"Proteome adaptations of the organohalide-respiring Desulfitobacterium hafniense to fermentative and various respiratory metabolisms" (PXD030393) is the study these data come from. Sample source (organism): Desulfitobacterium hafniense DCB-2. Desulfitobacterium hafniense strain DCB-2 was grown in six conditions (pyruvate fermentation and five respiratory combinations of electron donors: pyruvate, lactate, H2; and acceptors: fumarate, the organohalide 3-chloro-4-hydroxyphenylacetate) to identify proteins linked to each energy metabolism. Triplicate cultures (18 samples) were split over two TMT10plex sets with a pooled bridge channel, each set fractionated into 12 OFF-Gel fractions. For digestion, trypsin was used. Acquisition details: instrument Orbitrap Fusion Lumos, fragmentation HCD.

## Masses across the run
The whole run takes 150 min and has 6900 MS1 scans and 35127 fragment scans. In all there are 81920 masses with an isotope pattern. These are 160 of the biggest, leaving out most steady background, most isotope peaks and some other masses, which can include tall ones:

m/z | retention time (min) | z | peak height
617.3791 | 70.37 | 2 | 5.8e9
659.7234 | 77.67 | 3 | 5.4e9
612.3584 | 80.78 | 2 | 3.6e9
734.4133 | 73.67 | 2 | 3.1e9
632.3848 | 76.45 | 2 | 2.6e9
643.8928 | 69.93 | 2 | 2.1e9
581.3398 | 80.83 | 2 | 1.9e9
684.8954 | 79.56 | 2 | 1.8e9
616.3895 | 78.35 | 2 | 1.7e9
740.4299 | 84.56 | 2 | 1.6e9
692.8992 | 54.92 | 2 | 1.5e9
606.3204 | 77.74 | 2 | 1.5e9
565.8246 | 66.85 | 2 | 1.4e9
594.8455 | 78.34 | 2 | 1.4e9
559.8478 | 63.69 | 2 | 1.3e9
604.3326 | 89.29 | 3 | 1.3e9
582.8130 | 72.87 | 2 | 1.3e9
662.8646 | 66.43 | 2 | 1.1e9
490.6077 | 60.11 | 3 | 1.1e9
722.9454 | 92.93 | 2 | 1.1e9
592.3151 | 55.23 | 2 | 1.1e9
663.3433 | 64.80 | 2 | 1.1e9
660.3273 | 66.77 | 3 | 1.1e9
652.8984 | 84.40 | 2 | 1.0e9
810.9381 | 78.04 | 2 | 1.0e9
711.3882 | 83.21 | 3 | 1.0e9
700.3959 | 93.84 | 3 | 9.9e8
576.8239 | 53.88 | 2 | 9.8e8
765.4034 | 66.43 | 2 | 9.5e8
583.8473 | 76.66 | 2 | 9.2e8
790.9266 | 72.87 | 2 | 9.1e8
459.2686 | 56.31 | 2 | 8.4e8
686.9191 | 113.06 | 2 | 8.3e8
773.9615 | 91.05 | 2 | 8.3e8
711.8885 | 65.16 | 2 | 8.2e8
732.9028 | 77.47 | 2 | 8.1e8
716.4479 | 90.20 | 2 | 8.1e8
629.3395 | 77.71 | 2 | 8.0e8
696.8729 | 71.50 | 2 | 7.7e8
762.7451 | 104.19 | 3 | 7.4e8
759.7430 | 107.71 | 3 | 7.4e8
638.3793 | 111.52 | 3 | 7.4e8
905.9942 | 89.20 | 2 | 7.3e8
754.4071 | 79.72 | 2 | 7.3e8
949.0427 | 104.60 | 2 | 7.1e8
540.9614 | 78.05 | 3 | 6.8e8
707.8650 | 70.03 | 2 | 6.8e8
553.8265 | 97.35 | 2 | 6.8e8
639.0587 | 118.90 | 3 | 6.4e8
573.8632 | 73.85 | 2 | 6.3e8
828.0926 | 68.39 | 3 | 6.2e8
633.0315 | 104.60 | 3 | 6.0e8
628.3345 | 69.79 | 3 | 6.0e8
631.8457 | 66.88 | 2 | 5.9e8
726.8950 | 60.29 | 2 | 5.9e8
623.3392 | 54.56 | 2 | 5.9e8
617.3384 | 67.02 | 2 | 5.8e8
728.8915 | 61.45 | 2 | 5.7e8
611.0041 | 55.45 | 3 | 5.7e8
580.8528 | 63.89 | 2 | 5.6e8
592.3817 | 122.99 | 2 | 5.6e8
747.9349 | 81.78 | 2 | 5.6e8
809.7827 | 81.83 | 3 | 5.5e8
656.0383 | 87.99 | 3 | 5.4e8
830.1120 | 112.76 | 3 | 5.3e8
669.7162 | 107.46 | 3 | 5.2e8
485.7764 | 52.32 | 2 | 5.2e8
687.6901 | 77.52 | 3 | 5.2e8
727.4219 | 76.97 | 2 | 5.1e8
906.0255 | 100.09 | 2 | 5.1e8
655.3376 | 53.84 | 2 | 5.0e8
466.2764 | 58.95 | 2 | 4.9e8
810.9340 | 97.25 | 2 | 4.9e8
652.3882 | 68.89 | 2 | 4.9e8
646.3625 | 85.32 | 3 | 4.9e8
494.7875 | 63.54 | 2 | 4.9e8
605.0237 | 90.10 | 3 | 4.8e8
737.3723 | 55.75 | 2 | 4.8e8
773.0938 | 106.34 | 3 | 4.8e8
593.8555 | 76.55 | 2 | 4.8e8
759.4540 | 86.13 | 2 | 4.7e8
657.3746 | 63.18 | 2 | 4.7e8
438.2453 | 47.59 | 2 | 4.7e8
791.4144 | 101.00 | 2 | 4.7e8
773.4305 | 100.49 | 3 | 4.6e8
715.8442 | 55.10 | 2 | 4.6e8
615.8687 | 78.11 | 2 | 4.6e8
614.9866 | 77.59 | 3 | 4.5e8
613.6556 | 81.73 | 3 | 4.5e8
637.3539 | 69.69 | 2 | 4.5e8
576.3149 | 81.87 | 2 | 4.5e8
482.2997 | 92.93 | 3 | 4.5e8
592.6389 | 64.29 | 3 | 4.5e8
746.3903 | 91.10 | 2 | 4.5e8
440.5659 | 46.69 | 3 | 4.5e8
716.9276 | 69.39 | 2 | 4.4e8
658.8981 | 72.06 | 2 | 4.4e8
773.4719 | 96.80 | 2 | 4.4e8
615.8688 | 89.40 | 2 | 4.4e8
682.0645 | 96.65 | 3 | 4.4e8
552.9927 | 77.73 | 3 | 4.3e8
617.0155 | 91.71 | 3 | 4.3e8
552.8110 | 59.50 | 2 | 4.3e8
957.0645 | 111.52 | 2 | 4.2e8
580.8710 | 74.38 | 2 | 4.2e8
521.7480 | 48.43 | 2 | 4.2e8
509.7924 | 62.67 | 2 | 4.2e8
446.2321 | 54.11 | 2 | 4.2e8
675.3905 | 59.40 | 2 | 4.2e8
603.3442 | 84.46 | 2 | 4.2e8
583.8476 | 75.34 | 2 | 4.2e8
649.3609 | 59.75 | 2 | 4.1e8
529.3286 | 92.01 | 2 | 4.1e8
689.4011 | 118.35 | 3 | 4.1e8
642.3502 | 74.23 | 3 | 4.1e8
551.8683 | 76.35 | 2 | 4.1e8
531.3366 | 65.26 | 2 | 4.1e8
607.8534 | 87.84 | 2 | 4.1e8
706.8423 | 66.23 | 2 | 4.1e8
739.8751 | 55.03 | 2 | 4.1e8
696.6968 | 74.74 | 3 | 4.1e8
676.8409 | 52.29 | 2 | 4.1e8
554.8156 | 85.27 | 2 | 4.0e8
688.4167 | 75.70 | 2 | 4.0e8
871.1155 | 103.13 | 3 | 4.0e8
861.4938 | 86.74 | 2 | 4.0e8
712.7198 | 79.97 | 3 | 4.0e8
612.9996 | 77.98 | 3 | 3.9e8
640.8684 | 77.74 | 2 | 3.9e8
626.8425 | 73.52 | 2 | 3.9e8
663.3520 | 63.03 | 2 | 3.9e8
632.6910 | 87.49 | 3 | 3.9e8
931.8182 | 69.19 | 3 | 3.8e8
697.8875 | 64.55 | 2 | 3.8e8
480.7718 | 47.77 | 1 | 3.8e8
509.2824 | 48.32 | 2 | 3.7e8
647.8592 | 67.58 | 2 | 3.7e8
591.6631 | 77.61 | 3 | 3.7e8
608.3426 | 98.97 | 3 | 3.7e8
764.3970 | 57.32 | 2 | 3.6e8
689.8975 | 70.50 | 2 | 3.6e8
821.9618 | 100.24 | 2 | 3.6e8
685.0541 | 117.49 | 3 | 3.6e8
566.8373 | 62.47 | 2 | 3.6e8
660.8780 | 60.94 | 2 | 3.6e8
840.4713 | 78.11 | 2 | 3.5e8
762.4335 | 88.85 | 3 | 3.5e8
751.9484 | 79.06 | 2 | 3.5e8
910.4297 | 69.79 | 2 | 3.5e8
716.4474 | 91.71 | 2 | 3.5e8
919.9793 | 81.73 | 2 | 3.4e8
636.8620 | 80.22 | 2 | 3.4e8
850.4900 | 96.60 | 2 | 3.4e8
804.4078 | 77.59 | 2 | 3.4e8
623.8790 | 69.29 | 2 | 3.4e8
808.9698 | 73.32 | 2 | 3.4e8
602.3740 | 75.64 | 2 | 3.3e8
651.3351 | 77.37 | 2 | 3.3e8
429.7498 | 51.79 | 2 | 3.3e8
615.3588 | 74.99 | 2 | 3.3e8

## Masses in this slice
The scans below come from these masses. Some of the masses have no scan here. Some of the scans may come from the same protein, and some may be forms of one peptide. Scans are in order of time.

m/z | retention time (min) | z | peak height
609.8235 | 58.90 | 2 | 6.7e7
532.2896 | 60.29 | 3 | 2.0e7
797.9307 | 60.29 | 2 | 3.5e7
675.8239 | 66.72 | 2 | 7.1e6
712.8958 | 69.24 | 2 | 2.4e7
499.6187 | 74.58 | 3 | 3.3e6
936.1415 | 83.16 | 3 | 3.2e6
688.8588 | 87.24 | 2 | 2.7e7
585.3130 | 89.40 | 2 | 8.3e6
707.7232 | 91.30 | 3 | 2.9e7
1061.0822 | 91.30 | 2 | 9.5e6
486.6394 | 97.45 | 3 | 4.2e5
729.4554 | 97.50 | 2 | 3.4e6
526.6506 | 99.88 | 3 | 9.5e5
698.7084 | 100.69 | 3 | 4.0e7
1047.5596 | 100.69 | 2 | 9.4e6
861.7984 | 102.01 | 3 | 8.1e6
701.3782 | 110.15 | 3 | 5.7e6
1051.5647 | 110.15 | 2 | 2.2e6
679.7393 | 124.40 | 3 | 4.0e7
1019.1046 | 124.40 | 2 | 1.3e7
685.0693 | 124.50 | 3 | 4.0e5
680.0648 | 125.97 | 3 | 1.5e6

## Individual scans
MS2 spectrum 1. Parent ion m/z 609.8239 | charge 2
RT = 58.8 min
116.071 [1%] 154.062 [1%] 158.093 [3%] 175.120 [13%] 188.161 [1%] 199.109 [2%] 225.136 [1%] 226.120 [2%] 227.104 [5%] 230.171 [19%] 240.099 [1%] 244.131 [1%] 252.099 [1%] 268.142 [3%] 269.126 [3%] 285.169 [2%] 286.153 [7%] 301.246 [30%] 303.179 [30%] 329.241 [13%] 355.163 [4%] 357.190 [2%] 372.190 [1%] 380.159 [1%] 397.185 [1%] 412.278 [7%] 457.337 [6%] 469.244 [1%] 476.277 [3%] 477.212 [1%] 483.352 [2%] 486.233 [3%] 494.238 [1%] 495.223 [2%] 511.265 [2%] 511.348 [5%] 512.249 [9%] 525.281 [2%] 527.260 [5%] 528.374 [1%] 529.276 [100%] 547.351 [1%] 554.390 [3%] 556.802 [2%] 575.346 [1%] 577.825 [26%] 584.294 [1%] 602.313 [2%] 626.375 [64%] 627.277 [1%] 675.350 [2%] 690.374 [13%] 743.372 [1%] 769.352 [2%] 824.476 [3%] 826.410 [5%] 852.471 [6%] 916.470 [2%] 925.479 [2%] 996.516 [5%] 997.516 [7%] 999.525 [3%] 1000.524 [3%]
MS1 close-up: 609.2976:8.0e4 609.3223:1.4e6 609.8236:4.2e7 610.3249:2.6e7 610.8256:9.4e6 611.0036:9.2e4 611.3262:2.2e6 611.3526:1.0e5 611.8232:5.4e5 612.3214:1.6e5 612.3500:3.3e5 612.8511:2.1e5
Call: [TMT6plex]-VM[Oxidation]VDPEQR
Confidence: 99%
Protein: Glycine--tRNA ligase beta subunit (glyS, B8FUJ0)
Explained peaks: y1-NH3 at 158.093, y1 at 175.120, int(PE-CO) at 199.109, int(PE) at 227.104, intact tag at 230.171, y2-H2O at 285.169, y2-NH3 at 286.153, a1 at 301.246, y2 at 303.179, b1 at 329.241, int(PEQ) at 355.163, y6++ at 372.190, b2-CH4SO at 412.278, b2 at 476.277, y4-H2O at 511.265, b3-CH4SO at 511.348, y4-NH3 at 512.249, y4 at 529.276, a3 at 547.351, b3 at 575.346, precursor-CH4SO++ at 577.825, b4-CH4SO at 626.375, y5-NH3 at 627.277, b4 at 690.374, y6 at 743.372, y7-CH4SO at 826.410, b6-CH4SO at 852.471, b6 at 916.470

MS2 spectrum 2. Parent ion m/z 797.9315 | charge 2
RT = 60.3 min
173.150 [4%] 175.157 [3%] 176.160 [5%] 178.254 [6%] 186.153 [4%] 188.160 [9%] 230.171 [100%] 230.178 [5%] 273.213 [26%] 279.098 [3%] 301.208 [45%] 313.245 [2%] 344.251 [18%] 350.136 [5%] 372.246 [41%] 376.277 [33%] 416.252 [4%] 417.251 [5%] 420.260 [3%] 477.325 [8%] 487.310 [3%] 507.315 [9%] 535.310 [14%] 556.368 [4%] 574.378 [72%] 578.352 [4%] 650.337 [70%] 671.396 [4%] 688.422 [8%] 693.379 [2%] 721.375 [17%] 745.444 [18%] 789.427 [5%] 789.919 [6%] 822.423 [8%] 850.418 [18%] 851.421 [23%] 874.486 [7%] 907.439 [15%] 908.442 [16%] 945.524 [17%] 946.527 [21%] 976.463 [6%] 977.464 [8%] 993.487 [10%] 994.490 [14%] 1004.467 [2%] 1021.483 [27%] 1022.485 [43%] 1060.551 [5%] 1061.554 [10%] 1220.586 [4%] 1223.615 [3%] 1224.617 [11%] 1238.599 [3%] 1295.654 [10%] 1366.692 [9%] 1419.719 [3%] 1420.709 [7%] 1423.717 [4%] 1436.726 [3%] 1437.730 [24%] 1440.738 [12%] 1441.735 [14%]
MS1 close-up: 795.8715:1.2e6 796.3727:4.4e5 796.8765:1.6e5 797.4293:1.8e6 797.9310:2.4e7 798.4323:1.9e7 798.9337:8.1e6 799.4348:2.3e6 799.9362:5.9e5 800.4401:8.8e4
Call: [TMT6plex]-AAYDAEGNPTK[TMT6plex]
Confidence: 99%
Protein: Glycine--tRNA ligase beta subunit (glyS, B8FUJ0)
Explained peaks: intact tag at 230.171, a1 at 273.213, int(YD) at 279.098, b1 at 301.208, a2 at 344.251, int(AYD) at 350.136, b2 at 372.246, y1 at 376.277, y2 at 477.325, a3 at 507.315, b3 at 535.310, y3-H2O at 556.368, y3 at 574.378, b4 at 650.337, y4-NH3 at 671.396, y4 at 688.422, a5 at 693.379, b5 at 721.375, y5 at 745.444, a6 at 822.423, b6 at 850.418, y6 at 874.486, b7 at 907.439, b7 13C at 908.442, y7 at 945.524, a8 at 993.487, b8 at 1021.483, y8 at 1060.551, y9 at 1223.615

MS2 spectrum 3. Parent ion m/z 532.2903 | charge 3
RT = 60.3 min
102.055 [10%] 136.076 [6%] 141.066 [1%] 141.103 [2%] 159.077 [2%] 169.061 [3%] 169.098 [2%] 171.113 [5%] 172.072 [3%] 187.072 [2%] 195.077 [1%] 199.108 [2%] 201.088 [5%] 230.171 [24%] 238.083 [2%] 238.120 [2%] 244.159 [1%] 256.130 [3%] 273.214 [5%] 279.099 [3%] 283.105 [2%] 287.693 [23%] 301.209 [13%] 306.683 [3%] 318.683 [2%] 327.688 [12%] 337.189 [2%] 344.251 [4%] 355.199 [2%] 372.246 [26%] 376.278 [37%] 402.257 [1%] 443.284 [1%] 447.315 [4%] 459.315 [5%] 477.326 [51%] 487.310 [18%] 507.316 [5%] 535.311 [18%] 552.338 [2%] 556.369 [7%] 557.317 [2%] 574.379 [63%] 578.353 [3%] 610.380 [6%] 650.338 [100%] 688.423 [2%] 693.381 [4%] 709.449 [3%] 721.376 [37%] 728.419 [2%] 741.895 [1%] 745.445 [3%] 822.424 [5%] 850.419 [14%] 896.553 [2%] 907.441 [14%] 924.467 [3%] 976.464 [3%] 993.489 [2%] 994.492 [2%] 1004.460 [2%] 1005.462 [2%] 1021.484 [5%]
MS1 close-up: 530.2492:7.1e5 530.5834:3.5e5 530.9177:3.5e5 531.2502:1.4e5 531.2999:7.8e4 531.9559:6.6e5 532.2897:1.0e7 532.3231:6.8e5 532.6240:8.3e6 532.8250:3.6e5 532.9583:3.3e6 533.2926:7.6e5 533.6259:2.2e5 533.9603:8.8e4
Same neutral mass as scan 2, in a different charge state and at about the same time. Shared peaks include that scan's b6, b7, b8, y1, y2, y3, y4 and y5.
Call: [TMT6plex]-AAYDAEGNPTK[TMT6plex]
Confidence: 99%
Protein: Glycine--tRNA ligase beta subunit (glyS, B8FUJ0)
Explained peaks: imm E at 102.055, imm Y at 136.076, int(DA-CO) at 159.077, int(PT-CO) at 171.113, int(GN) at 172.072, int(DA) at 187.072, int(PT) at 199.108, int(AE) at 201.088, intact tag at 230.171, a1 at 273.214, int(YD) at 279.099, y3++ at 287.693, b1 at 301.209, a2 at 344.251, b2 at 372.246, y1 at 376.278, y2-H2O at 459.315, y2 at 477.326, a3 at 507.316, b3 at 535.311, y3-H2O at 556.369, y3 at 574.379, b4 at 650.338, y4 at 688.423, a5 at 693.381, b5 at 721.376, y5-NH3 at 728.419, y5 at 745.445, a6 at 822.424, b6 at 850.419, b7 at 907.441, a8 at 993.489, a8 13C at 994.492, b8-NH3 at 1004.460, b8-NH3 13C at 1005.462, b8 at 1021.484

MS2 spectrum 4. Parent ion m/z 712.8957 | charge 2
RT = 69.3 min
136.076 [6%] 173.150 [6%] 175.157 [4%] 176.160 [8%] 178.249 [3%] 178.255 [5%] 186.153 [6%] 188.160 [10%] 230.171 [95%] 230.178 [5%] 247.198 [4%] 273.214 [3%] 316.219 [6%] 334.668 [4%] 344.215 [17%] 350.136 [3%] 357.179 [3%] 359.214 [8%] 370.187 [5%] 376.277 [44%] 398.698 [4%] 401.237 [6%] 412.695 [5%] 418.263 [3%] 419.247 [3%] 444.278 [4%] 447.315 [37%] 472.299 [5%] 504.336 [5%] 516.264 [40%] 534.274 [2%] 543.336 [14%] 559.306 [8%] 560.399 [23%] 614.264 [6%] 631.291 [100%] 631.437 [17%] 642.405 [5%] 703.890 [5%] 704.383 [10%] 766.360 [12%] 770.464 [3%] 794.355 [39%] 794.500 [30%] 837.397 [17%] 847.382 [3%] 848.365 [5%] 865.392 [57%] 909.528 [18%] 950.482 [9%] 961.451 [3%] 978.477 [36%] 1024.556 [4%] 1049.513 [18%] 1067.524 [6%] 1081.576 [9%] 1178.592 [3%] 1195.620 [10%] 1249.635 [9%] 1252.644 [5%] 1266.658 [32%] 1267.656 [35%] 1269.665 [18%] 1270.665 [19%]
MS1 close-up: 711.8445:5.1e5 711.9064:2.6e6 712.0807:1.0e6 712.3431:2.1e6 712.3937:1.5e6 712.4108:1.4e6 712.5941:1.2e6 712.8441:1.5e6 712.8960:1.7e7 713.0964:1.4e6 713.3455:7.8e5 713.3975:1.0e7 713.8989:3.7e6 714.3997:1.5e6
Call: [TMT6plex]-NGDDYALAK[TMT6plex]
Confidence: 99%
Protein: Glycine--tRNA ligase beta subunit (glyS, B8FUJ0)
Explained peaks: imm Y at 136.076, intact tag at 230.171, y4++ at 316.219, b1 at 344.215, int(DYA) at 350.136, y1 at 376.277, b2 at 401.237, y2 at 447.315, b3 at 516.264, y3 at 560.399, b4-NH3 at 614.264, b4 at 631.291, y4 at 631.437, precursor-H2O++ at 703.890, precursor-NH3++ at 704.383, a5 at 766.360, b5 at 794.355, y5 at 794.500, a6 at 837.397, b6-H2O at 847.382, b6-NH3 at 848.365, b6 at 865.392, y6 at 909.528, a7 at 950.482, b7-NH3 at 961.451, b7 at 978.477, y7 at 1024.556, b8 at 1049.513, y8 at 1081.576

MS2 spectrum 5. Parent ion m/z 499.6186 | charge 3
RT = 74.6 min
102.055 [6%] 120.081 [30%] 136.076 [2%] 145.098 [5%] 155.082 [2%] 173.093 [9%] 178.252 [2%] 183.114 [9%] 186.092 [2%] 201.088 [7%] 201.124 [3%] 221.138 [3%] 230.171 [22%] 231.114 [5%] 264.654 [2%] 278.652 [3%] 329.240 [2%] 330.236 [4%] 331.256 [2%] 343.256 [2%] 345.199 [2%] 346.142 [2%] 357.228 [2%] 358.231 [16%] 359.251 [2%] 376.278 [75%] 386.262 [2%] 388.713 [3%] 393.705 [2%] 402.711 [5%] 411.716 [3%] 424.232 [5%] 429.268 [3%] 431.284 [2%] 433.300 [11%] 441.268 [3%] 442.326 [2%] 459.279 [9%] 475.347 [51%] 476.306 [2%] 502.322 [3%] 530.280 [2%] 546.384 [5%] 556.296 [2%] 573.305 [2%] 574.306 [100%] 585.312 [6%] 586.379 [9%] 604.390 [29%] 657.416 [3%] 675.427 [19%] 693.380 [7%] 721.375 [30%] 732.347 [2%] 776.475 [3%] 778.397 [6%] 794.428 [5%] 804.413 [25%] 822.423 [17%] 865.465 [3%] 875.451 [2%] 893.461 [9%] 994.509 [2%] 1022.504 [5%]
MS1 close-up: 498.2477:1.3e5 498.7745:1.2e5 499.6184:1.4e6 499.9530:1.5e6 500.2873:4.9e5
Call: [TMT6plex]-QTDFTAEVK[TMT6plex]
Confidence: 99%
Protein: Glycine--tRNA ligase beta subunit (glyS, B8FUJ0)
Explained peaks: imm E at 102.055, imm F at 120.081, int(TA-CO) at 145.098, int(TA-H2O) at 155.082, int(TA) at 173.093, int(AE) at 201.088, intact tag at 230.171, a1 at 330.236, b1 at 358.231, y1-NH3 at 359.251, y1 at 376.278, a2 at 431.284, b2-H2O at 441.268, b2 at 459.279, y2 at 475.347, b3-H2O at 556.296, b3 at 574.306, y3-H2O at 586.379, y3 at 604.390, y4-H2O at 657.416, y4 at 675.427, a4 at 693.380, b4 at 721.375, y5 at 776.475, a5 at 794.428, b5-H2O at 804.413, b5 at 822.423, a6 at 865.465, b6-H2O at 875.451, b6 at 893.461, a7 at 994.509, b7 at 1022.504

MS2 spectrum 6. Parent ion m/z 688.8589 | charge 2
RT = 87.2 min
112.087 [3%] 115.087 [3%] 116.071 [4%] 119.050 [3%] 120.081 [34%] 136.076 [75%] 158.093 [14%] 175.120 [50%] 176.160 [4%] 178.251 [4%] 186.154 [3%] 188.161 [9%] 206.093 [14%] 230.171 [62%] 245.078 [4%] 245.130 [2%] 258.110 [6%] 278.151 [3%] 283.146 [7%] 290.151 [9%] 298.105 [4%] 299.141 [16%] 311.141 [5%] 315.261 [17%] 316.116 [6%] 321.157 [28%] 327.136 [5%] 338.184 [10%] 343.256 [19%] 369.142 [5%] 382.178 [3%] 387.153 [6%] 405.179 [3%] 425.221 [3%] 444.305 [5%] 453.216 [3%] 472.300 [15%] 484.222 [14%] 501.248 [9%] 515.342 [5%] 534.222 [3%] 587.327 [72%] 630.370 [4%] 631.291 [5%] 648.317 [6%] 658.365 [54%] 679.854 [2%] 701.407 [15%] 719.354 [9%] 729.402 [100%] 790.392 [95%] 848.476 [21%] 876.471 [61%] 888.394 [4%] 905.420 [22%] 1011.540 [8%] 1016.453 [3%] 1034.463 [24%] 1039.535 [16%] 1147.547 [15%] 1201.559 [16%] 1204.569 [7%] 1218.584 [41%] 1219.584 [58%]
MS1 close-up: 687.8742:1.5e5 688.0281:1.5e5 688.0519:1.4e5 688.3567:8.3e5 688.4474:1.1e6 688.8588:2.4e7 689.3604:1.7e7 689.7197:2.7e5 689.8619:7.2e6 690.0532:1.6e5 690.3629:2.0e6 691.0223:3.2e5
Call: [TMT6plex]-LEDAAFYYR
Confidence: 99%
Protein: Glycine--tRNA ligase beta subunit (glyS, B8FUJ0)
Explained peaks: imm R-NH3 at 112.087, imm F at 120.081, imm Y at 136.076, y1-NH3 at 158.093, y1 at 175.120, intact tag at 230.171, int(ED) at 245.078, int(DAA) at 258.110, int(FY-CO) at 283.146, int(AAF) at 290.151, int(EDA-H2O) at 298.105, int(YY-CO) at 299.141, int(FY) at 311.141, a1 at 315.261, int(EDA) at 316.116, y2-NH3 at 321.157, int(YY) at 327.136, y2 at 338.184, b1 at 343.256, int(AFY) at 382.178, int(EDAA) at 387.153, int(DAAF) at 405.179, a2 at 444.305, y7++ at 453.216, b2 at 472.300, y3-NH3 at 484.222, y3 at 501.248, b3 at 587.327, a4 at 630.370, y4-NH3 at 631.291, y4 at 648.317, b4 at 658.365, precursor-H2O++ at 679.854, a5 at 701.407, y5 at 719.354, b5 at 729.402, y6 at 790.392, a6 at 848.476, b6 at 876.471, y7-NH3 at 888.394, y7 at 905.420, a7 at 1011.540, y8-H2O at 1016.453, y8 at 1034.463, b7 at 1039.535

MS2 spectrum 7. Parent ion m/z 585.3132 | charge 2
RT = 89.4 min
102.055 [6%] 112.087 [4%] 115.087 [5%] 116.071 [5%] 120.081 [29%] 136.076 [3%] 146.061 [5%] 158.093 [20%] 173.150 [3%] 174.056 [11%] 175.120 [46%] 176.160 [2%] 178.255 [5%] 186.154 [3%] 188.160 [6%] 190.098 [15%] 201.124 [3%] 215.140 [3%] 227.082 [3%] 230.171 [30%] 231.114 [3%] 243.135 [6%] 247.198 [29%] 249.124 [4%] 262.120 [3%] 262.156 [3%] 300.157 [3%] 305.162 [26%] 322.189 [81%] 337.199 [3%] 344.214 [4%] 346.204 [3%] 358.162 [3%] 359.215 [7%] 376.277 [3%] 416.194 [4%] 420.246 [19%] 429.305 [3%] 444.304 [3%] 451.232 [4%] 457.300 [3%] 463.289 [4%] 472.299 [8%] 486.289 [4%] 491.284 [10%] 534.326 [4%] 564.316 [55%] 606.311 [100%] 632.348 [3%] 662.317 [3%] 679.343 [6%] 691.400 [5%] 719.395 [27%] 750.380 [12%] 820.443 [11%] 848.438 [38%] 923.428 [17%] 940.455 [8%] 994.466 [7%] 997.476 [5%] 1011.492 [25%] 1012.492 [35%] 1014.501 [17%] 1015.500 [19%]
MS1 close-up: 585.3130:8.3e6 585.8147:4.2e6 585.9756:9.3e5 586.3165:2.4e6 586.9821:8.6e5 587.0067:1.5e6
Call: [TMT6plex]-W[Trp->Kynurenin]ADLEFR
Confidence: 90%
Protein: Glycine--tRNA ligase beta subunit (glyS, B8FUJ0)
Explained peaks: imm E at 102.055, imm R-NH3 at 112.087, imm F at 120.081, y1-NH3 at 158.093, y1 at 175.120, int(LE-CO) at 215.140, intact tag at 230.171, int(LE) at 243.135, int(ADL) at 300.157, y2-NH3 at 305.162, y2 at 322.189, int(DLE) at 358.162, b1 at 420.246, y3 at 451.232, a2 at 463.289, b2 at 491.284, y4 at 564.316, b3 at 606.311, y5-NH3 at 662.317, y5 at 679.343, a4 at 691.400, b4 at 719.395, y6 at 750.380, a5 at 820.443, b5 at 848.438

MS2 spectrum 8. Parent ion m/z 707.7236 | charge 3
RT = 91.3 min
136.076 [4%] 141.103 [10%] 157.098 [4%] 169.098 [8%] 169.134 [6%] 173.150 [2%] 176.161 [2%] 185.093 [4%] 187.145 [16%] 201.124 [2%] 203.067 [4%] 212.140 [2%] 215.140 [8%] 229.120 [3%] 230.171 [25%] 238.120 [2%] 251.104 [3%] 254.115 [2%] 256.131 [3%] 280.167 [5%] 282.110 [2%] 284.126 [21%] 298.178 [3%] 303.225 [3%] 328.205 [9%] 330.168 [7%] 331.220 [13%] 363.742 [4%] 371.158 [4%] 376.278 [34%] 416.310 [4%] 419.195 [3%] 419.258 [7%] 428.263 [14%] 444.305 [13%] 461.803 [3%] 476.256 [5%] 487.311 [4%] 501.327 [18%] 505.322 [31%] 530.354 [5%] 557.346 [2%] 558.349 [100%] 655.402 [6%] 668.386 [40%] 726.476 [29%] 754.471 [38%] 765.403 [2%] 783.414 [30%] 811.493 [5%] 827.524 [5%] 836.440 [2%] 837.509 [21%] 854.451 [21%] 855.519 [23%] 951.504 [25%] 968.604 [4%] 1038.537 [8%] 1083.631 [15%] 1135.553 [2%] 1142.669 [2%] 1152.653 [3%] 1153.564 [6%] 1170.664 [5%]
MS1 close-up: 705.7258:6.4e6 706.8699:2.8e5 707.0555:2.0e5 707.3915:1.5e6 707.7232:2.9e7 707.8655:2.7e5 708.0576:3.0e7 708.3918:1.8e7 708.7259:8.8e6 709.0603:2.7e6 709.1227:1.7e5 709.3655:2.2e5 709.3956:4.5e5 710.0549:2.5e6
Call: [TMT6plex]-TLGGPVTLDSPADYEK[TMT6plex]
Confidence: 99%
Protein: Glycine--tRNA ligase beta subunit (glyS, B8FUJ0)
Explained peaks: imm Y at 136.076, int(PA-CO) at 141.103, int(SP-CO) at 157.098, int(PA) at 169.098, int(SP) at 185.093, int(TL-CO) at 187.145, int(VT) at 201.124, int(DS) at 203.067, int(TL) at 215.140, int(LD) at 229.120, intact tag at 230.171, int(SPA-H2O) at 238.120, int(SPA) at 256.131, int(PVT-H2O) at 280.167, int(PAD) at 284.126, int(PVT) at 298.178, a1 at 303.225, int(TLD) at 330.168, b1 at 331.220, int(DSPA) at 371.158, y1 at 376.278, a2 at 416.310, b2 at 444.305, y6++ at 476.256, y2-H2O at 487.311, b3 at 501.327, y2 at 505.322, a4 at 530.354, b4 at 558.349, b5 at 655.402, y3 at 668.386, a6 at 726.476, b6 at 754.471, y4-H2O at 765.403, y4 at 783.414, a7 at 827.524, y5-H2O at 836.440, b7-H2O at 837.509, y5 at 854.451, b7 at 855.519, y6 at 951.504, b8 at 968.604, y7 at 1038.537, b9 at 1083.631, y8-H2O at 1135.553, a10 at 1142.669, b10-H2O at 1152.653, y8 at 1153.564, b10 at 1170.664

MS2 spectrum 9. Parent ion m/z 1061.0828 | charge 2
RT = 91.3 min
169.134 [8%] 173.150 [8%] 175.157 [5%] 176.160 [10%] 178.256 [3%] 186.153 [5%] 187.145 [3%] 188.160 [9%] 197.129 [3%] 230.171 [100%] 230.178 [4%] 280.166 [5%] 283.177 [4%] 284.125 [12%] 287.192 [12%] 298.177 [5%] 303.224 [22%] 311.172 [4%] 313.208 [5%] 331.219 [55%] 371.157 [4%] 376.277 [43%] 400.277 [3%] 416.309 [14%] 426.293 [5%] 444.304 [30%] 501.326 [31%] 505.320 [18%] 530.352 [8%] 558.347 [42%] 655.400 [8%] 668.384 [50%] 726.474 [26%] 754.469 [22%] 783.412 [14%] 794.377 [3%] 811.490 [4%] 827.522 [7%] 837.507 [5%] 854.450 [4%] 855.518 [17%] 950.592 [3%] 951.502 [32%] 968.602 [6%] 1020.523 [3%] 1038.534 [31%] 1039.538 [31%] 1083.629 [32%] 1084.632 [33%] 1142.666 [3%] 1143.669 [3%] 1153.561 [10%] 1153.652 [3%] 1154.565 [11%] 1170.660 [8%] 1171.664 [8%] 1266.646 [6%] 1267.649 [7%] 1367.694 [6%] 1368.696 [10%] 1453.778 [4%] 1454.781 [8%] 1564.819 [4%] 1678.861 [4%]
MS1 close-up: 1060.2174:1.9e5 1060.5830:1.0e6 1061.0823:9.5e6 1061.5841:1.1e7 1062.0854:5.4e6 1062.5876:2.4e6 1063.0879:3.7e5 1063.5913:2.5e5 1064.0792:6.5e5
The same neutral mass as scan 8, at another charge and at about the same time. Recurring here: scan 8's y1, y2, y3, y4, y5, y6, y7 and y8.
Call: [TMT6plex]-TLGGPVTLDSPADYEK[TMT6plex]
Confidence: 99%
Protein: Glycine--tRNA ligase beta subunit (glyS, B8FUJ0)
Explained peaks: int(PV-CO) at 169.134, int(PV) at 197.129, intact tag at 230.171, int(PVT-H2O) at 280.166, int(PAD) at 284.125, int(PVT) at 298.177, a1 at 303.224, int(GGPV) at 311.172, b1 at 331.219, int(DSPA) at 371.157, y1 at 376.277, a2 at 416.309, b2-H2O at 426.293, b2 at 444.304, b3 at 501.326, y2 at 505.320, a4 at 530.352, b4 at 558.347, b5 at 655.400, y3 at 668.384, a6 at 726.474, b6 at 754.469, y4 at 783.412, a7 at 827.522, b7-H2O at 837.507, y5 at 854.450, b7 at 855.518, b8-H2O at 950.592, y6 at 951.502, b8 at 968.602, y7-H2O at 1020.523, y7 at 1038.534, y7 13C at 1039.538, b9 at 1083.629, b9 13C at 1084.632, a10 at 1142.666, a10 13C at 1143.669, y8 at 1153.561, y8 13C at 1154.565, b10 at 1170.660, b10 13C at 1171.664, y9 at 1266.646, y9 13C at 1267.649, y10 at 1367.694, y10 13C at 1368.696, b13 at 1453.778

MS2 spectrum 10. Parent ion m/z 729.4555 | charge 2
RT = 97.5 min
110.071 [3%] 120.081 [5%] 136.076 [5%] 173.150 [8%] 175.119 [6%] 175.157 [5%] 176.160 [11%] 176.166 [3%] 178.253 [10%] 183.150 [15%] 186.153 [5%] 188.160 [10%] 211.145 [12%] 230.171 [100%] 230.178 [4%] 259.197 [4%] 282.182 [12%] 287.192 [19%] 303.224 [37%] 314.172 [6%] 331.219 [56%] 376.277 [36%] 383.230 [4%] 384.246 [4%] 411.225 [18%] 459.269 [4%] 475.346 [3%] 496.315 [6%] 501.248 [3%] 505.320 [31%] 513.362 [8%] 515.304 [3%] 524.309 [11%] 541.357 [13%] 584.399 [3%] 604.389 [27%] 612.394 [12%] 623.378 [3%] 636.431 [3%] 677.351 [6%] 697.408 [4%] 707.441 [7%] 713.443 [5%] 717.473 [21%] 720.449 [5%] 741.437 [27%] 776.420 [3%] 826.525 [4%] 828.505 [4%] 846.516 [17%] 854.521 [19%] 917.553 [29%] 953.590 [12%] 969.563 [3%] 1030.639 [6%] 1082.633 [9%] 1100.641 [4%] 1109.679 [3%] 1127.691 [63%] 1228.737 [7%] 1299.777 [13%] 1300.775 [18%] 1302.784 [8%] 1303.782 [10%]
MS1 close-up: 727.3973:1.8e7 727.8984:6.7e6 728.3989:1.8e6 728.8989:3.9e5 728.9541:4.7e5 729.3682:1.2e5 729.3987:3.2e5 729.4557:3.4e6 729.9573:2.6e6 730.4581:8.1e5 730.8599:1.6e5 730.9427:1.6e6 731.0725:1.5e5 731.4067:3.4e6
Call: [TMT6plex]-TPLAELVEK[TMT6plex]
Confidence: 99%
Protein: Glycine--tRNA ligase beta subunit (glyS, B8FUJ0)
Explained peaks: int(PL-CO) at 183.150, int(PL) at 211.145, intact tag at 230.171, int(PLA) at 282.182, a1 at 303.224, int(LAE) at 314.172, b1 at 331.219, y1 at 376.277, int(PLAE) at 411.225, y2 at 505.320, a3 at 513.362, int(PLAEL) at 524.309, b3 at 541.357, a4 at 584.399, y3 at 604.389, b4 at 612.394, int(PLAELV) at 623.378, a5 at 713.443, y4 at 717.473, precursor-H2O++ at 720.449, b5 at 741.437, a6 at 826.525, y5-H2O at 828.505, y5 at 846.516, b6 at 854.521, y6 at 917.553, b7 at 953.590, y7 at 1030.639, b8 at 1082.633, y8-H2O at 1109.679, y8 at 1127.691

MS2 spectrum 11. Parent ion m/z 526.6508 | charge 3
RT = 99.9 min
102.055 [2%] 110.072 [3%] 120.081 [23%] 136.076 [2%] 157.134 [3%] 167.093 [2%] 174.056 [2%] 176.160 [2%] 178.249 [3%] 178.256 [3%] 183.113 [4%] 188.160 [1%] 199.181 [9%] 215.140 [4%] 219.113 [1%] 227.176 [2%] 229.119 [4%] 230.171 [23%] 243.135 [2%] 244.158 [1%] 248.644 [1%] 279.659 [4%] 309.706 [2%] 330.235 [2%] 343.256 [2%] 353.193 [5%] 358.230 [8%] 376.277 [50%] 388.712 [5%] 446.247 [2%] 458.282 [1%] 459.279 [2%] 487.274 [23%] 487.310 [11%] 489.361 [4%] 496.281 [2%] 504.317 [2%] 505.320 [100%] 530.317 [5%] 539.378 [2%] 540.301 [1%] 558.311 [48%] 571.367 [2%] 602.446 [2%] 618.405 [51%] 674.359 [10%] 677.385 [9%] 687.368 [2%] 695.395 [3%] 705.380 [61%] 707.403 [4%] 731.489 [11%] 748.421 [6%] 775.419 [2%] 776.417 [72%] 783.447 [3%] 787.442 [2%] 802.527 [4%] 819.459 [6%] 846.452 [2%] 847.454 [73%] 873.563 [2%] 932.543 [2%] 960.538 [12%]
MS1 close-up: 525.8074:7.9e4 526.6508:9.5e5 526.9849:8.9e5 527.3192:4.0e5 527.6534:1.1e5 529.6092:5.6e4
Call: [TMT6plex]-QEAFAALIEK[TMT6plex]
Confidence: 99%
Protein: Glycine--tRNA ligase beta subunit (glyS, B8FUJ0)
Explained peaks: imm E at 102.055, imm F at 120.081, int(LI-CO) at 199.181, int(IE-CO) at 215.140, int(AF) at 219.113, int(LI) at 227.176, intact tag at 230.171, int(IE) at 243.135, y2-H2O++ at 244.158, y3++ at 309.706, a1 at 330.235, b1 at 358.230, y1 at 376.277, a2 at 459.279, b2 at 487.274, y2-H2O at 487.310, y2 at 505.320, a3 at 530.317, b3-H2O at 540.301, b3 at 558.311, y3 at 618.405, a4 at 677.385, b4-H2O at 687.368, b4 at 705.380, y4 at 731.489, a5 at 748.421, b5 at 776.417, y5 at 802.527, a6 at 819.459, b6 at 847.454, y6 at 873.563, a7 at 932.543, b7 at 960.538

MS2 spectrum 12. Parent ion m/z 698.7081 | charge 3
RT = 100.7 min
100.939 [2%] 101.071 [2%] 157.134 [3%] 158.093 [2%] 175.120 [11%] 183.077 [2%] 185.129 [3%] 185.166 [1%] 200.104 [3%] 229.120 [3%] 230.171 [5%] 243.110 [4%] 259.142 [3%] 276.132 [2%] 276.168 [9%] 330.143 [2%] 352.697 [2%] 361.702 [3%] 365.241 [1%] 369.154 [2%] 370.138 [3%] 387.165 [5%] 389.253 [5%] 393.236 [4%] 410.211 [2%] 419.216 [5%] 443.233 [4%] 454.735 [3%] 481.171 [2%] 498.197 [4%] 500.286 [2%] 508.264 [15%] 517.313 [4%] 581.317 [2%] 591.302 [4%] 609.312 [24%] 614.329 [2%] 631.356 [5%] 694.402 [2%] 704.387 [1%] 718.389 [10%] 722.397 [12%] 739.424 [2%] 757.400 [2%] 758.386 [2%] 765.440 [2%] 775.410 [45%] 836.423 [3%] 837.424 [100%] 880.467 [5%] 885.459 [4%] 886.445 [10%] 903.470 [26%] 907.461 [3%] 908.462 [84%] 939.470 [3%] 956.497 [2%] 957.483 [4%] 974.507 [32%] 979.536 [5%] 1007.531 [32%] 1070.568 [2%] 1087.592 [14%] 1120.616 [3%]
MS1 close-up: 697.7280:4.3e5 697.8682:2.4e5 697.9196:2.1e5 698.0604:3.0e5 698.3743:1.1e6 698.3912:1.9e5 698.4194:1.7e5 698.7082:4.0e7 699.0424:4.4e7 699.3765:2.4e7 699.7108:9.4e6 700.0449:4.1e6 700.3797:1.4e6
Call: [TMT6plex]-YDTLDAVLAQGSNQITR
Confidence: 99%
Protein: Glycine--tRNA ligase beta subunit (glyS, B8FUJ0)
Explained peaks: imm Q at 101.071, int(LA-CO) at 157.134, y1-NH3 at 158.093, y1 at 175.120, int(LA) at 185.129, int(AQ) at 200.104, int(LD) at 229.120, intact tag at 230.171, int(NQ) at 243.110, y2-NH3 at 259.142, y2 at 276.168, int(SNQ) at 330.143, a1 at 365.241, int(QGSN) at 387.165, y3 at 389.253, b1 at 393.236, y8-H2O++ at 443.233, y4-NH3 at 500.286, b2 at 508.264, y4 at 517.313, a3 at 581.317, b3-H2O at 591.302, b3 at 609.312, y5-NH3 at 614.329, y5 at 631.356, a4 at 694.402, b4-H2O at 704.387, y6 at 718.389, b4 at 722.397, y7-H2O at 757.400, y7-NH3 at 758.386, y7 at 775.410, b5 at 837.424, a6 at 880.467, y8-H2O at 885.459, y8-NH3 at 886.445, y8 at 903.470, b6 at 908.462, y9-H2O at 956.497, y9-NH3 at 957.483, y9 at 974.507, a7 at 979.536, b7 at 1007.531, y10-NH3 at 1070.568, y10 at 1087.592, b8 at 1120.616

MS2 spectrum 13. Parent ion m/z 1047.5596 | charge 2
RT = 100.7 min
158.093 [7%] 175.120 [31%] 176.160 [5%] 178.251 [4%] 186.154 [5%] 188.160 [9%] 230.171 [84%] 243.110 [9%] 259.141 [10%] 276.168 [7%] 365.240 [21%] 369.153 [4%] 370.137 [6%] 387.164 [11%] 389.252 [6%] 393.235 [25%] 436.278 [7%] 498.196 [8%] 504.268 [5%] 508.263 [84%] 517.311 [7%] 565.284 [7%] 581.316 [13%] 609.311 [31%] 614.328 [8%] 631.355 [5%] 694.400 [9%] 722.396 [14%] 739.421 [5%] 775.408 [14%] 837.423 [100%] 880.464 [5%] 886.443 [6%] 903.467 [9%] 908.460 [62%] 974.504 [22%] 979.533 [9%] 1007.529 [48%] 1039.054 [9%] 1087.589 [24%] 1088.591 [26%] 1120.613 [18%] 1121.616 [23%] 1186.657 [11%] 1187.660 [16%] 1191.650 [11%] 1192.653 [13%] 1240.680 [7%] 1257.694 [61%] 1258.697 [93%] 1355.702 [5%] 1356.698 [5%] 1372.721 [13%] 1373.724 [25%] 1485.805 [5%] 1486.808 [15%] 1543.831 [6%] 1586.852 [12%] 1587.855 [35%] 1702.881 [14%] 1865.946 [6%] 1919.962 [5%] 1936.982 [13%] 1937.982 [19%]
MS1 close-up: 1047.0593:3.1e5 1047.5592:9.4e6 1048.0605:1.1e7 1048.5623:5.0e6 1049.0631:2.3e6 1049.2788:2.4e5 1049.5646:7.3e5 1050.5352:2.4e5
Same neutral mass as scan 12, in a different charge state and at about the same time. Recurring here: scan 12's y2, y3, y4, y5, y7, y8, y9 and y10.
Call: [TMT6plex]-YDTLDAVLAQGSNQITR
Confidence: 99%
Protein: Glycine--tRNA ligase beta subunit (glyS, B8FUJ0)
Explained peaks: y1-NH3 at 158.093, y1 at 175.120, intact tag at 230.171, int(NQ) at 243.110, y2-NH3 at 259.141, y2 at 276.168, a1 at 365.240, int(QGSN) at 387.164, y3 at 389.252, b1 at 393.235, b2 at 508.263, y4 at 517.311, a3 at 581.316, b3 at 609.311, y5-NH3 at 614.328, y5 at 631.355, a4 at 694.400, b4 at 722.396, y7 at 775.408, b5 at 837.423, a6 at 880.464, y8-NH3 at 886.443, y8 at 903.467, b6 at 908.460, y9 at 974.504, a7 at 979.533, b7 at 1007.529, precursor-NH3++ at 1039.054, y10 at 1087.589, y10 13C at 1088.591, b8 at 1120.613, b8 13C at 1121.616, y11 at 1186.657, y11 13C at 1187.660, b9 at 1191.650, b9 13C at 1192.653, y12-NH3 at 1240.680, y12 at 1257.694, y12 13C at 1258.697, y13-NH3 at 1355.702, y13-NH3 13C at 1356.698, y13 at 1372.721, y14 at 1485.805, y15 at 1586.852

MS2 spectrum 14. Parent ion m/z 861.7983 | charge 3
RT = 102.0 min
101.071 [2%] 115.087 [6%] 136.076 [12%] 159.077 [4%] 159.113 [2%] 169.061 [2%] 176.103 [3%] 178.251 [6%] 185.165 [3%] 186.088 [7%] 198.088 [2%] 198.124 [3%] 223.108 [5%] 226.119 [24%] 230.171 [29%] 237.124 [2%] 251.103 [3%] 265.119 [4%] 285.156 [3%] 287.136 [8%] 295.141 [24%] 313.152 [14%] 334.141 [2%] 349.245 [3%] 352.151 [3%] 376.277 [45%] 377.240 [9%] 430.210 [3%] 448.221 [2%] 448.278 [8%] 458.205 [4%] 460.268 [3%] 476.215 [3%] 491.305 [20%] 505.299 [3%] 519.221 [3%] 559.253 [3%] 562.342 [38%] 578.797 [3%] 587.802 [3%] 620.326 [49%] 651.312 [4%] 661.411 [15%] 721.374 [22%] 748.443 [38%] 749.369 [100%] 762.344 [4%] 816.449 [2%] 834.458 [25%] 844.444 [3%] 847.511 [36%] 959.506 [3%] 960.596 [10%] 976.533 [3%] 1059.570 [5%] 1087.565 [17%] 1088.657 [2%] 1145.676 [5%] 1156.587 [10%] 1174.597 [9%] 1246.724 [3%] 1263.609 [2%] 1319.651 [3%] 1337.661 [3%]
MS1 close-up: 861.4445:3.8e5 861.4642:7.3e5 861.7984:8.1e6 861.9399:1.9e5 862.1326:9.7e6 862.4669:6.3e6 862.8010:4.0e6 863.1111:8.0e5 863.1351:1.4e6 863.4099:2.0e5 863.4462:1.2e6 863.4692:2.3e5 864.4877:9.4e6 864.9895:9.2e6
Call: [TMT6plex]-FAGDELPQSYTGQIVSVADK[TMT6plex]
Confidence: 99%
Protein: Glycine--tRNA ligase beta subunit (glyS, B8FUJ0)
Explained peaks: imm Q at 101.071, imm Y at 136.076, int(TG) at 159.077, int(GQ) at 186.088, int(PQ-CO) at 198.124, int(SY-CO) at 223.108, int(PQ) at 226.119, intact tag at 230.171, int(YT-CO) at 237.124, int(SY) at 251.103, int(YT) at 265.119, int(TGQ) at 287.136, int(PQS-H2O) at 295.141, int(PQS) at 313.152, int(SYT-H2O) at 334.141, a1 at 349.245, int(SYT) at 352.151, y1 at 376.277, b1 at 377.240, b2 at 448.278, int(PQSY) at 476.215, y2 at 491.305, b3 at 505.299, y3 at 562.342, b4 at 620.326, y4 at 661.411, a5 at 721.374, y5 at 748.443, b5 at 749.369, b6-H2O at 844.444, y6 at 847.511, b7 at 959.506, y7 at 960.596, a8 at 1059.570, b8 at 1087.565, y8 at 1088.657, y9 at 1145.676, b9-H2O at 1156.587, b9 at 1174.597, y10 at 1246.724, b10-H2O at 1319.651, b10 at 1337.661

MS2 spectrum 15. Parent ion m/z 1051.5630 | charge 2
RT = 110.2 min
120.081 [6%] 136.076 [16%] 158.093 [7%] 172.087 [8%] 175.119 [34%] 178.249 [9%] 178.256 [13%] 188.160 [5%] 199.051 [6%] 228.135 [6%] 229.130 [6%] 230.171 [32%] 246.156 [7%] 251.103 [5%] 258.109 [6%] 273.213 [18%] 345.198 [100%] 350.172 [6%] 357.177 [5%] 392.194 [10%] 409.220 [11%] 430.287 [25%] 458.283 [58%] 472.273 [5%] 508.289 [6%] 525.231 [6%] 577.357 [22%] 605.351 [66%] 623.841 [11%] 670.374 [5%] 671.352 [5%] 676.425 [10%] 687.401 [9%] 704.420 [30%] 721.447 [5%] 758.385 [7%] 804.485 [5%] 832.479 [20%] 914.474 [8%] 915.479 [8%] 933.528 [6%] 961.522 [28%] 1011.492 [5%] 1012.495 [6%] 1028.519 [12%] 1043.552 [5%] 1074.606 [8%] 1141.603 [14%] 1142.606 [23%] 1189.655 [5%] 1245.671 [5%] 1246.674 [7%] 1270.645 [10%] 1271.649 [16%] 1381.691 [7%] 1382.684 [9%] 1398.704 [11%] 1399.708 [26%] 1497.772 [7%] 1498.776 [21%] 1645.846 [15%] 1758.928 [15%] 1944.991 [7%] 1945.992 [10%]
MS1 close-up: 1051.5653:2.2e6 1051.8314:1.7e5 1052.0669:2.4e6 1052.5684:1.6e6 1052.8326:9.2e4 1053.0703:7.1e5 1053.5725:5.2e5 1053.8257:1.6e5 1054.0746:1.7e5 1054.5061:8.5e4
Call: [TMT6plex]-DLFVQELNGVSYVYAR
Confidence: 99%
Protein: Glycine--tRNA ligase beta subunit (glyS, B8FUJ0)
Explained peaks: imm F at 120.081, imm Y at 136.076, y1-NH3 at 158.093, y1 at 175.119, int(VQ) at 228.135, y2-NH3 at 229.130, intact tag at 230.171, y2 at 246.156, int(SY) at 251.103, int(QE) at 258.109, b1 at 345.198, int(VSY) at 350.172, int(VQE) at 357.177, y3-NH3 at 392.194, y3 at 409.220, a2 at 430.287, b2 at 458.283, y4 at 508.289, a3 at 577.357, b3 at 605.351, y5 at 671.352, a4 at 676.425, b4 at 704.420, y6 at 758.385, a5 at 804.485, b5 at 832.479, y8 at 914.474, y8 13C at 915.479, a6 at 933.528, b6 at 961.522, y9-NH3 at 1011.492, y9-NH3 13C at 1012.495, y9 at 1028.519, b7 at 1074.606, y10 at 1141.603, b9 at 1245.671, y11 at 1270.645, y12 at 1398.704, y13 at 1497.772

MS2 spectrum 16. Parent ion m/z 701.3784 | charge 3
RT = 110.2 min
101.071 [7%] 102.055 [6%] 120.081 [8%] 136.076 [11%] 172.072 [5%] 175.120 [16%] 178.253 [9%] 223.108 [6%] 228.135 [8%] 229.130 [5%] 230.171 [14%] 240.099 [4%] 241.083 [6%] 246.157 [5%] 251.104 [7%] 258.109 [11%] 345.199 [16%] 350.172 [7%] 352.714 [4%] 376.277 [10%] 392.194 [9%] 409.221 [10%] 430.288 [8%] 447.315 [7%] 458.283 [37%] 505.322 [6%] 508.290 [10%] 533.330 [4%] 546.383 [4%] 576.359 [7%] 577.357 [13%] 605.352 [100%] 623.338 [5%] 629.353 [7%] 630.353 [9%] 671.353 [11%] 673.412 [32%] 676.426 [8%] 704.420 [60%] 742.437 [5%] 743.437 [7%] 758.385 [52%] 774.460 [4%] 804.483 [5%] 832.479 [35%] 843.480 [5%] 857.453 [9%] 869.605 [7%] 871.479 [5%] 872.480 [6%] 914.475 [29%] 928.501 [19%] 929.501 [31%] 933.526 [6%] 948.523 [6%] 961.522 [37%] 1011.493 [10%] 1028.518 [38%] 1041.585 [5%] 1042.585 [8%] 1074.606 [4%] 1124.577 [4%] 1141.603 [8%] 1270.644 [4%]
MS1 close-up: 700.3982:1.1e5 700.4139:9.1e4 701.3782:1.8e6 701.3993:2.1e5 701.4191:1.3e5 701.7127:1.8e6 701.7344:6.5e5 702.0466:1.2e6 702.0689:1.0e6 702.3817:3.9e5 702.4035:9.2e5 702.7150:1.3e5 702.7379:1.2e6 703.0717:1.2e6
Same neutral mass as scan 15, at another charge and at about the same time. Shared peaks include that scan's y3, y4, y5, y6, y8, y9, y10 and y11.
Call: [TMT6plex]-DLFVQELNGVSYVYAR
Confidence: 99%
Protein: Glycine--tRNA ligase beta subunit (glyS, B8FUJ0)
Explained peaks: imm Q at 101.071, imm E at 102.055, imm F at 120.081, imm Y at 136.076, int(NG) at 172.072, y1 at 175.120, int(SY-CO) at 223.108, int(VQ) at 228.135, y2-NH3 at 229.130, intact tag at 230.171, int(QE-H2O) at 240.099, y2 at 246.157, int(SY) at 251.104, int(QE) at 258.109, b1 at 345.199, int(VSY) at 350.172, y3-NH3 at 392.194, y3 at 409.221, a2 at 430.288, b2 at 458.283, y4 at 508.290, a3 at 577.357, b3 at 605.352, y5 at 671.353, a4 at 676.426, b4 at 704.420, y6 at 758.385, a5 at 804.483, b5 at 832.479, y7 at 857.453, y8 at 914.475, a6 at 933.526, b6 at 961.522, y9-NH3 at 1011.493, y9 at 1028.518, b7 at 1074.606, y10-NH3 at 1124.577, y10 at 1141.603, y11 at 1270.644

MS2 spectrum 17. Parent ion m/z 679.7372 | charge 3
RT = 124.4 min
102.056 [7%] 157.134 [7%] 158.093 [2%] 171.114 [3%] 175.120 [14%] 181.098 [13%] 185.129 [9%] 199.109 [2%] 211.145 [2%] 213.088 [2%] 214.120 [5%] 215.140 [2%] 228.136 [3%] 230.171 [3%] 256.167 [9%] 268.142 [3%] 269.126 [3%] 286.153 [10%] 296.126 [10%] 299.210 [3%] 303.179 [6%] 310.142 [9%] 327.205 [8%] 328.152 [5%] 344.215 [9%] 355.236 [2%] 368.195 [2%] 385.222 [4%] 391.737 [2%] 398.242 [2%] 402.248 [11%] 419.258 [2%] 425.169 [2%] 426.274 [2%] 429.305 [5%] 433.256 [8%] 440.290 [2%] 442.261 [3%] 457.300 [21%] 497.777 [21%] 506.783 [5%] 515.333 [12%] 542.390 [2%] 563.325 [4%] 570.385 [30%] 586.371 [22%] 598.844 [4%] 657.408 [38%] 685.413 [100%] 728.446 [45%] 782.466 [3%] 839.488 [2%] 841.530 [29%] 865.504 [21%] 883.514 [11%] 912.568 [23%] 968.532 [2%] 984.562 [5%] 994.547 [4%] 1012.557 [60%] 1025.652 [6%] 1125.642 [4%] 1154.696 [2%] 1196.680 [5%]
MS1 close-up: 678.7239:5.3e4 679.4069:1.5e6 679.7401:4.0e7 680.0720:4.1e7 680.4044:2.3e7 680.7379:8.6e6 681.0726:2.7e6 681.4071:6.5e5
Call: [TMT6plex]-NLIDPTEIALAAALVQR
Confidence: 99%
Protein: Glycine--tRNA ligase beta subunit (glyS, B8FUJ0)
Explained peaks: imm E at 102.056, int(IA-CO) at 157.134, y1-NH3 at 158.093, int(PT-CO) at 171.114, y1 at 175.120, int(PT-H2O) at 181.098, int(IA) at 185.129, int(PT) at 199.109, int(DP) at 213.088, int(AAA) at 214.120, int(VQ) at 228.136, intact tag at 230.171, int(ALA) at 256.167, y2-NH3 at 286.153, y2 at 303.179, int(PTE-H2O) at 310.142, int(ALAA) at 327.205, int(PTE) at 328.152, b1 at 344.215, int(AALV) at 355.236, y3-NH3 at 385.222, y3 at 402.248, a2 at 429.305, b2 at 457.300, y4 at 515.333, a3 at 542.390, b3 at 570.385, y5 at 586.371, y6 at 657.408, b4 at 685.413, y7 at 728.446, b5 at 782.466, y8 at 841.530, b6-H2O at 865.504, b6 at 883.514, y9 at 912.568, a7 at 984.562, b7-H2O at 994.547, b7 at 1012.557, y10 at 1025.652, b8 at 1125.642, y11 at 1154.696, b9 at 1196.680

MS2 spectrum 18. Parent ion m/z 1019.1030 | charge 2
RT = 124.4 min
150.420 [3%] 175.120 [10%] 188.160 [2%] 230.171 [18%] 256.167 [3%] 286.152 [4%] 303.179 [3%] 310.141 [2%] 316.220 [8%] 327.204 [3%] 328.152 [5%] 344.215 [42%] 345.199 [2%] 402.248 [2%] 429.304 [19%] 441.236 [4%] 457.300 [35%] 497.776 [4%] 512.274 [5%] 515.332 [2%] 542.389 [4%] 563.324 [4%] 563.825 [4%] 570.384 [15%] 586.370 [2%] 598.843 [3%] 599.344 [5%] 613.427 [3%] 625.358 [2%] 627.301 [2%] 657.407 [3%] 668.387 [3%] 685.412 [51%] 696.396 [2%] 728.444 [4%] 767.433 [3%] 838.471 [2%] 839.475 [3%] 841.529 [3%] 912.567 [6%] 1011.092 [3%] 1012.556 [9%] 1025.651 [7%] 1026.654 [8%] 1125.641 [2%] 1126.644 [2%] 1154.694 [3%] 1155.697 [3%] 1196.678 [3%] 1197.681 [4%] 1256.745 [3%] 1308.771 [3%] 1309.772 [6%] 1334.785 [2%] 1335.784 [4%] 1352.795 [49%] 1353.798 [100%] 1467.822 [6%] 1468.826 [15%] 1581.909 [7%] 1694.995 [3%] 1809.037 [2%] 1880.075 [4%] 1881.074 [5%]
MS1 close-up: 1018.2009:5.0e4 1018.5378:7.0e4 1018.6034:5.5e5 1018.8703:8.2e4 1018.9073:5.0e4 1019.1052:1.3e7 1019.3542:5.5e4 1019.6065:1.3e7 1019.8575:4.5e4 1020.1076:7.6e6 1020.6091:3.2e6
Same neutral mass as scan 17, in a different charge state and at about the same time. Shared peaks include that scan's y4, y5, y6, y7, y8, y9, y10 and y11.
Call: [TMT6plex]-NLIDPTEIALAAALVQR
Confidence: 99%
Protein: Glycine--tRNA ligase beta subunit (glyS, B8FUJ0)
Explained peaks: y1 at 175.120, intact tag at 230.171, int(ALA) at 256.167, y2-NH3 at 286.152, y2 at 303.179, int(PTE-H2O) at 310.141, a1 at 316.220, int(ALAA) at 327.204, int(PTE) at 328.152, b1 at 344.215, y3 at 402.248, a2 at 429.304, int(PTEI) at 441.236, b2 at 457.300, int(PTEIA) at 512.274, y4 at 515.332, a3 at 542.389, b3 at 570.384, y5 at 586.370, int(PTEIAL) at 625.358, y6 at 657.407, b4-NH3 at 668.387, b4 at 685.412, y7 at 728.444, y8 at 841.529, y9 at 912.567, b7 at 1012.556, y10 at 1025.651, y10 13C at 1026.654, b8 at 1125.641, b8 13C at 1126.644, y11 at 1154.694, y11 13C at 1155.697, b9 at 1196.678, b9 13C at 1197.681, b10 at 1309.772, y13-H2O at 1334.785, y13 at 1352.795, y14 at 1467.822

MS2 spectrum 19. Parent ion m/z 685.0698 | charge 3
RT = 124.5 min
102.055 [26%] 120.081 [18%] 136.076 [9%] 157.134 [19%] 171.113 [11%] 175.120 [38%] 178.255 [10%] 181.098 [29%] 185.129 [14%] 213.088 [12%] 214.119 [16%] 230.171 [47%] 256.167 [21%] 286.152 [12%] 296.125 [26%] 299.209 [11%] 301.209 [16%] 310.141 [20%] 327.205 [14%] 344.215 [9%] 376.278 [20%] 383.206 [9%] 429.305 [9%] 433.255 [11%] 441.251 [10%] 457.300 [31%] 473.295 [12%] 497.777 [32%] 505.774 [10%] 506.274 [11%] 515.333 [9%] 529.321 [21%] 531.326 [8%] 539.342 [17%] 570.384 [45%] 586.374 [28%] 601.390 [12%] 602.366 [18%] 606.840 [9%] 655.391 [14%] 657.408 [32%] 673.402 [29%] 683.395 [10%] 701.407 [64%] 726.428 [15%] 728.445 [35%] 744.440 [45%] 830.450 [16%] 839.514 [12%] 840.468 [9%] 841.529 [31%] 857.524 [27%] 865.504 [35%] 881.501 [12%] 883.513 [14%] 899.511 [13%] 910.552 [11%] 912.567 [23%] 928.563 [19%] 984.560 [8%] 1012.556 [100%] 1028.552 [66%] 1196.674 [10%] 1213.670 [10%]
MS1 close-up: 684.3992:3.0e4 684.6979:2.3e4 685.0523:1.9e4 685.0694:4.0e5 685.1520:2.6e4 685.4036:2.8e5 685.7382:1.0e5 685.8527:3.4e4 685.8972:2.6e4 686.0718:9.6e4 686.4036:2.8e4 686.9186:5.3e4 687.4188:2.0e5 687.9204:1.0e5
Call: unknown

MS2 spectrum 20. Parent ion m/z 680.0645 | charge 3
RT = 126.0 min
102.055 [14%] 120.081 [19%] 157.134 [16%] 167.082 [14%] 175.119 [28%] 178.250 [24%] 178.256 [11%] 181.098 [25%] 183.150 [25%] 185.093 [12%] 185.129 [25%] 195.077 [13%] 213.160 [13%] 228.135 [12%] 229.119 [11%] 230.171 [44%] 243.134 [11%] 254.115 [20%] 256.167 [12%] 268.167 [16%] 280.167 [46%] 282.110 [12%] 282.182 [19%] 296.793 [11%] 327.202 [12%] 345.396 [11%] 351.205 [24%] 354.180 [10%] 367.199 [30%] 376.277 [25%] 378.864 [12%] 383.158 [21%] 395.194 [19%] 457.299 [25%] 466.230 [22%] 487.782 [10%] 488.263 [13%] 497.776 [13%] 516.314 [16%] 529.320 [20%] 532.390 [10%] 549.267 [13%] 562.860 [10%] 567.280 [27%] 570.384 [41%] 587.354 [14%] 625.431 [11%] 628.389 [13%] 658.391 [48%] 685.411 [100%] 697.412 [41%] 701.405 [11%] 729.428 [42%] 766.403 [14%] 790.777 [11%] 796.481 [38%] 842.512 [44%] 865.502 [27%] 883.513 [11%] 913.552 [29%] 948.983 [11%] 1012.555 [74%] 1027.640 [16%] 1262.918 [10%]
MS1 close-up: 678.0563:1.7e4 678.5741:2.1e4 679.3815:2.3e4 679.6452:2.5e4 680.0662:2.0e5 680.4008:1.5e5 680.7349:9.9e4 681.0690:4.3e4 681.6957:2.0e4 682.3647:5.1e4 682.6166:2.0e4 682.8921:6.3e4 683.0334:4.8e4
Relative to scan 18, this peptide measures about 0.98 Da heavier. The peaks in common include scan 18's b2, b3, b4, b7 and y1. Moved by the same mass: that scan's y4 to 516.314, y5 to 587.354, y6 to 658.391, y7 to 729.428, y8 to 842.512.
Call: [TMT6plex]-NLIDPTEIALAAALVQ[Deamidated]R
Confidence: 98%
Protein: Glycine--tRNA ligase beta subunit (glyS, B8FUJ0)
Explained peaks: imm E at 102.055, y1 at 175.119, intact tag at 230.171, int(ALA) at 256.167, int(ALAA) at 327.202, b2 at 457.299, y4 at 516.314, b3 at 570.384, y5 at 587.354, y6 at 658.391, b4 at 685.411, y7 at 729.428, y8 at 842.512, b6-H2O at 865.502, b6 at 883.513, y9 at 913.552, b7 at 1012.555

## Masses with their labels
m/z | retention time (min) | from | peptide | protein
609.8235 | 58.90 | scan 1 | [TMT6plex]-VM[Oxidation]VDPEQR | glyS
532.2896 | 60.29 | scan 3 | [TMT6plex]-AAYDAEGNPTK[TMT6plex] | glyS
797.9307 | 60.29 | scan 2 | [TMT6plex]-AAYDAEGNPTK[TMT6plex] | glyS
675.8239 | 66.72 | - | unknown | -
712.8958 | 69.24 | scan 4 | [TMT6plex]-NGDDYALAK[TMT6plex] | glyS
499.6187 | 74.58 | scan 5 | [TMT6plex]-QTDFTAEVK[TMT6plex] | glyS
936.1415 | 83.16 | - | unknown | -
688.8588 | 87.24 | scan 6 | [TMT6plex]-LEDAAFYYR | glyS
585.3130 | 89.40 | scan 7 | [TMT6plex]-W[Trp->Kynurenin]ADLEFR | glyS
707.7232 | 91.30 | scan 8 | [TMT6plex]-TLGGPVTLDSPADYEK[TMT6plex] | glyS
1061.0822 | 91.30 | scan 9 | [TMT6plex]-TLGGPVTLDSPADYEK[TMT6plex] | glyS
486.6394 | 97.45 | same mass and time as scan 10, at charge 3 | [TMT6plex]-TPLAELVEK[TMT6plex] | glyS
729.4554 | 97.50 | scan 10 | [TMT6plex]-TPLAELVEK[TMT6plex] | glyS
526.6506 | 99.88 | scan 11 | [TMT6plex]-QEAFAALIEK[TMT6plex] | glyS
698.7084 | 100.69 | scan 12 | [TMT6plex]-YDTLDAVLAQGSNQITR | glyS
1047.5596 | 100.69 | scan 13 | [TMT6plex]-YDTLDAVLAQGSNQITR | glyS
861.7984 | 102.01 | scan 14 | [TMT6plex]-FAGDELPQSYTGQIVSVADK[TMT6plex] | glyS
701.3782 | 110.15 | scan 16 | [TMT6plex]-DLFVQELNGVSYVYAR | glyS
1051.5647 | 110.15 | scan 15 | [TMT6plex]-DLFVQELNGVSYVYAR | glyS
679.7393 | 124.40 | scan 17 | [TMT6plex]-NLIDPTEIALAAALVQR | glyS
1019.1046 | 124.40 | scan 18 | [TMT6plex]-NLIDPTEIALAAALVQR | glyS
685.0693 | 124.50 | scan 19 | unknown | -
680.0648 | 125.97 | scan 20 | [TMT6plex]-NLIDPTEIALAAALVQ[Deamidated]R | glyS

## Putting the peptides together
- Scans 1, 2, 3, 4, 5, 6, 7, 8, 9, 10, 11, 12, 13, 14, 15, 16, 17, 18 and 20: 13 peptides of Glycine--tRNA ligase beta subunit (glyS, B8FUJ0). These scans cover residues 64-72, 78-88, 103-118, 149-155, 190-205, 212-219, 303-311, 324-332, 337-345, 438-457, 547-563 and 606-632 of its 690 residues.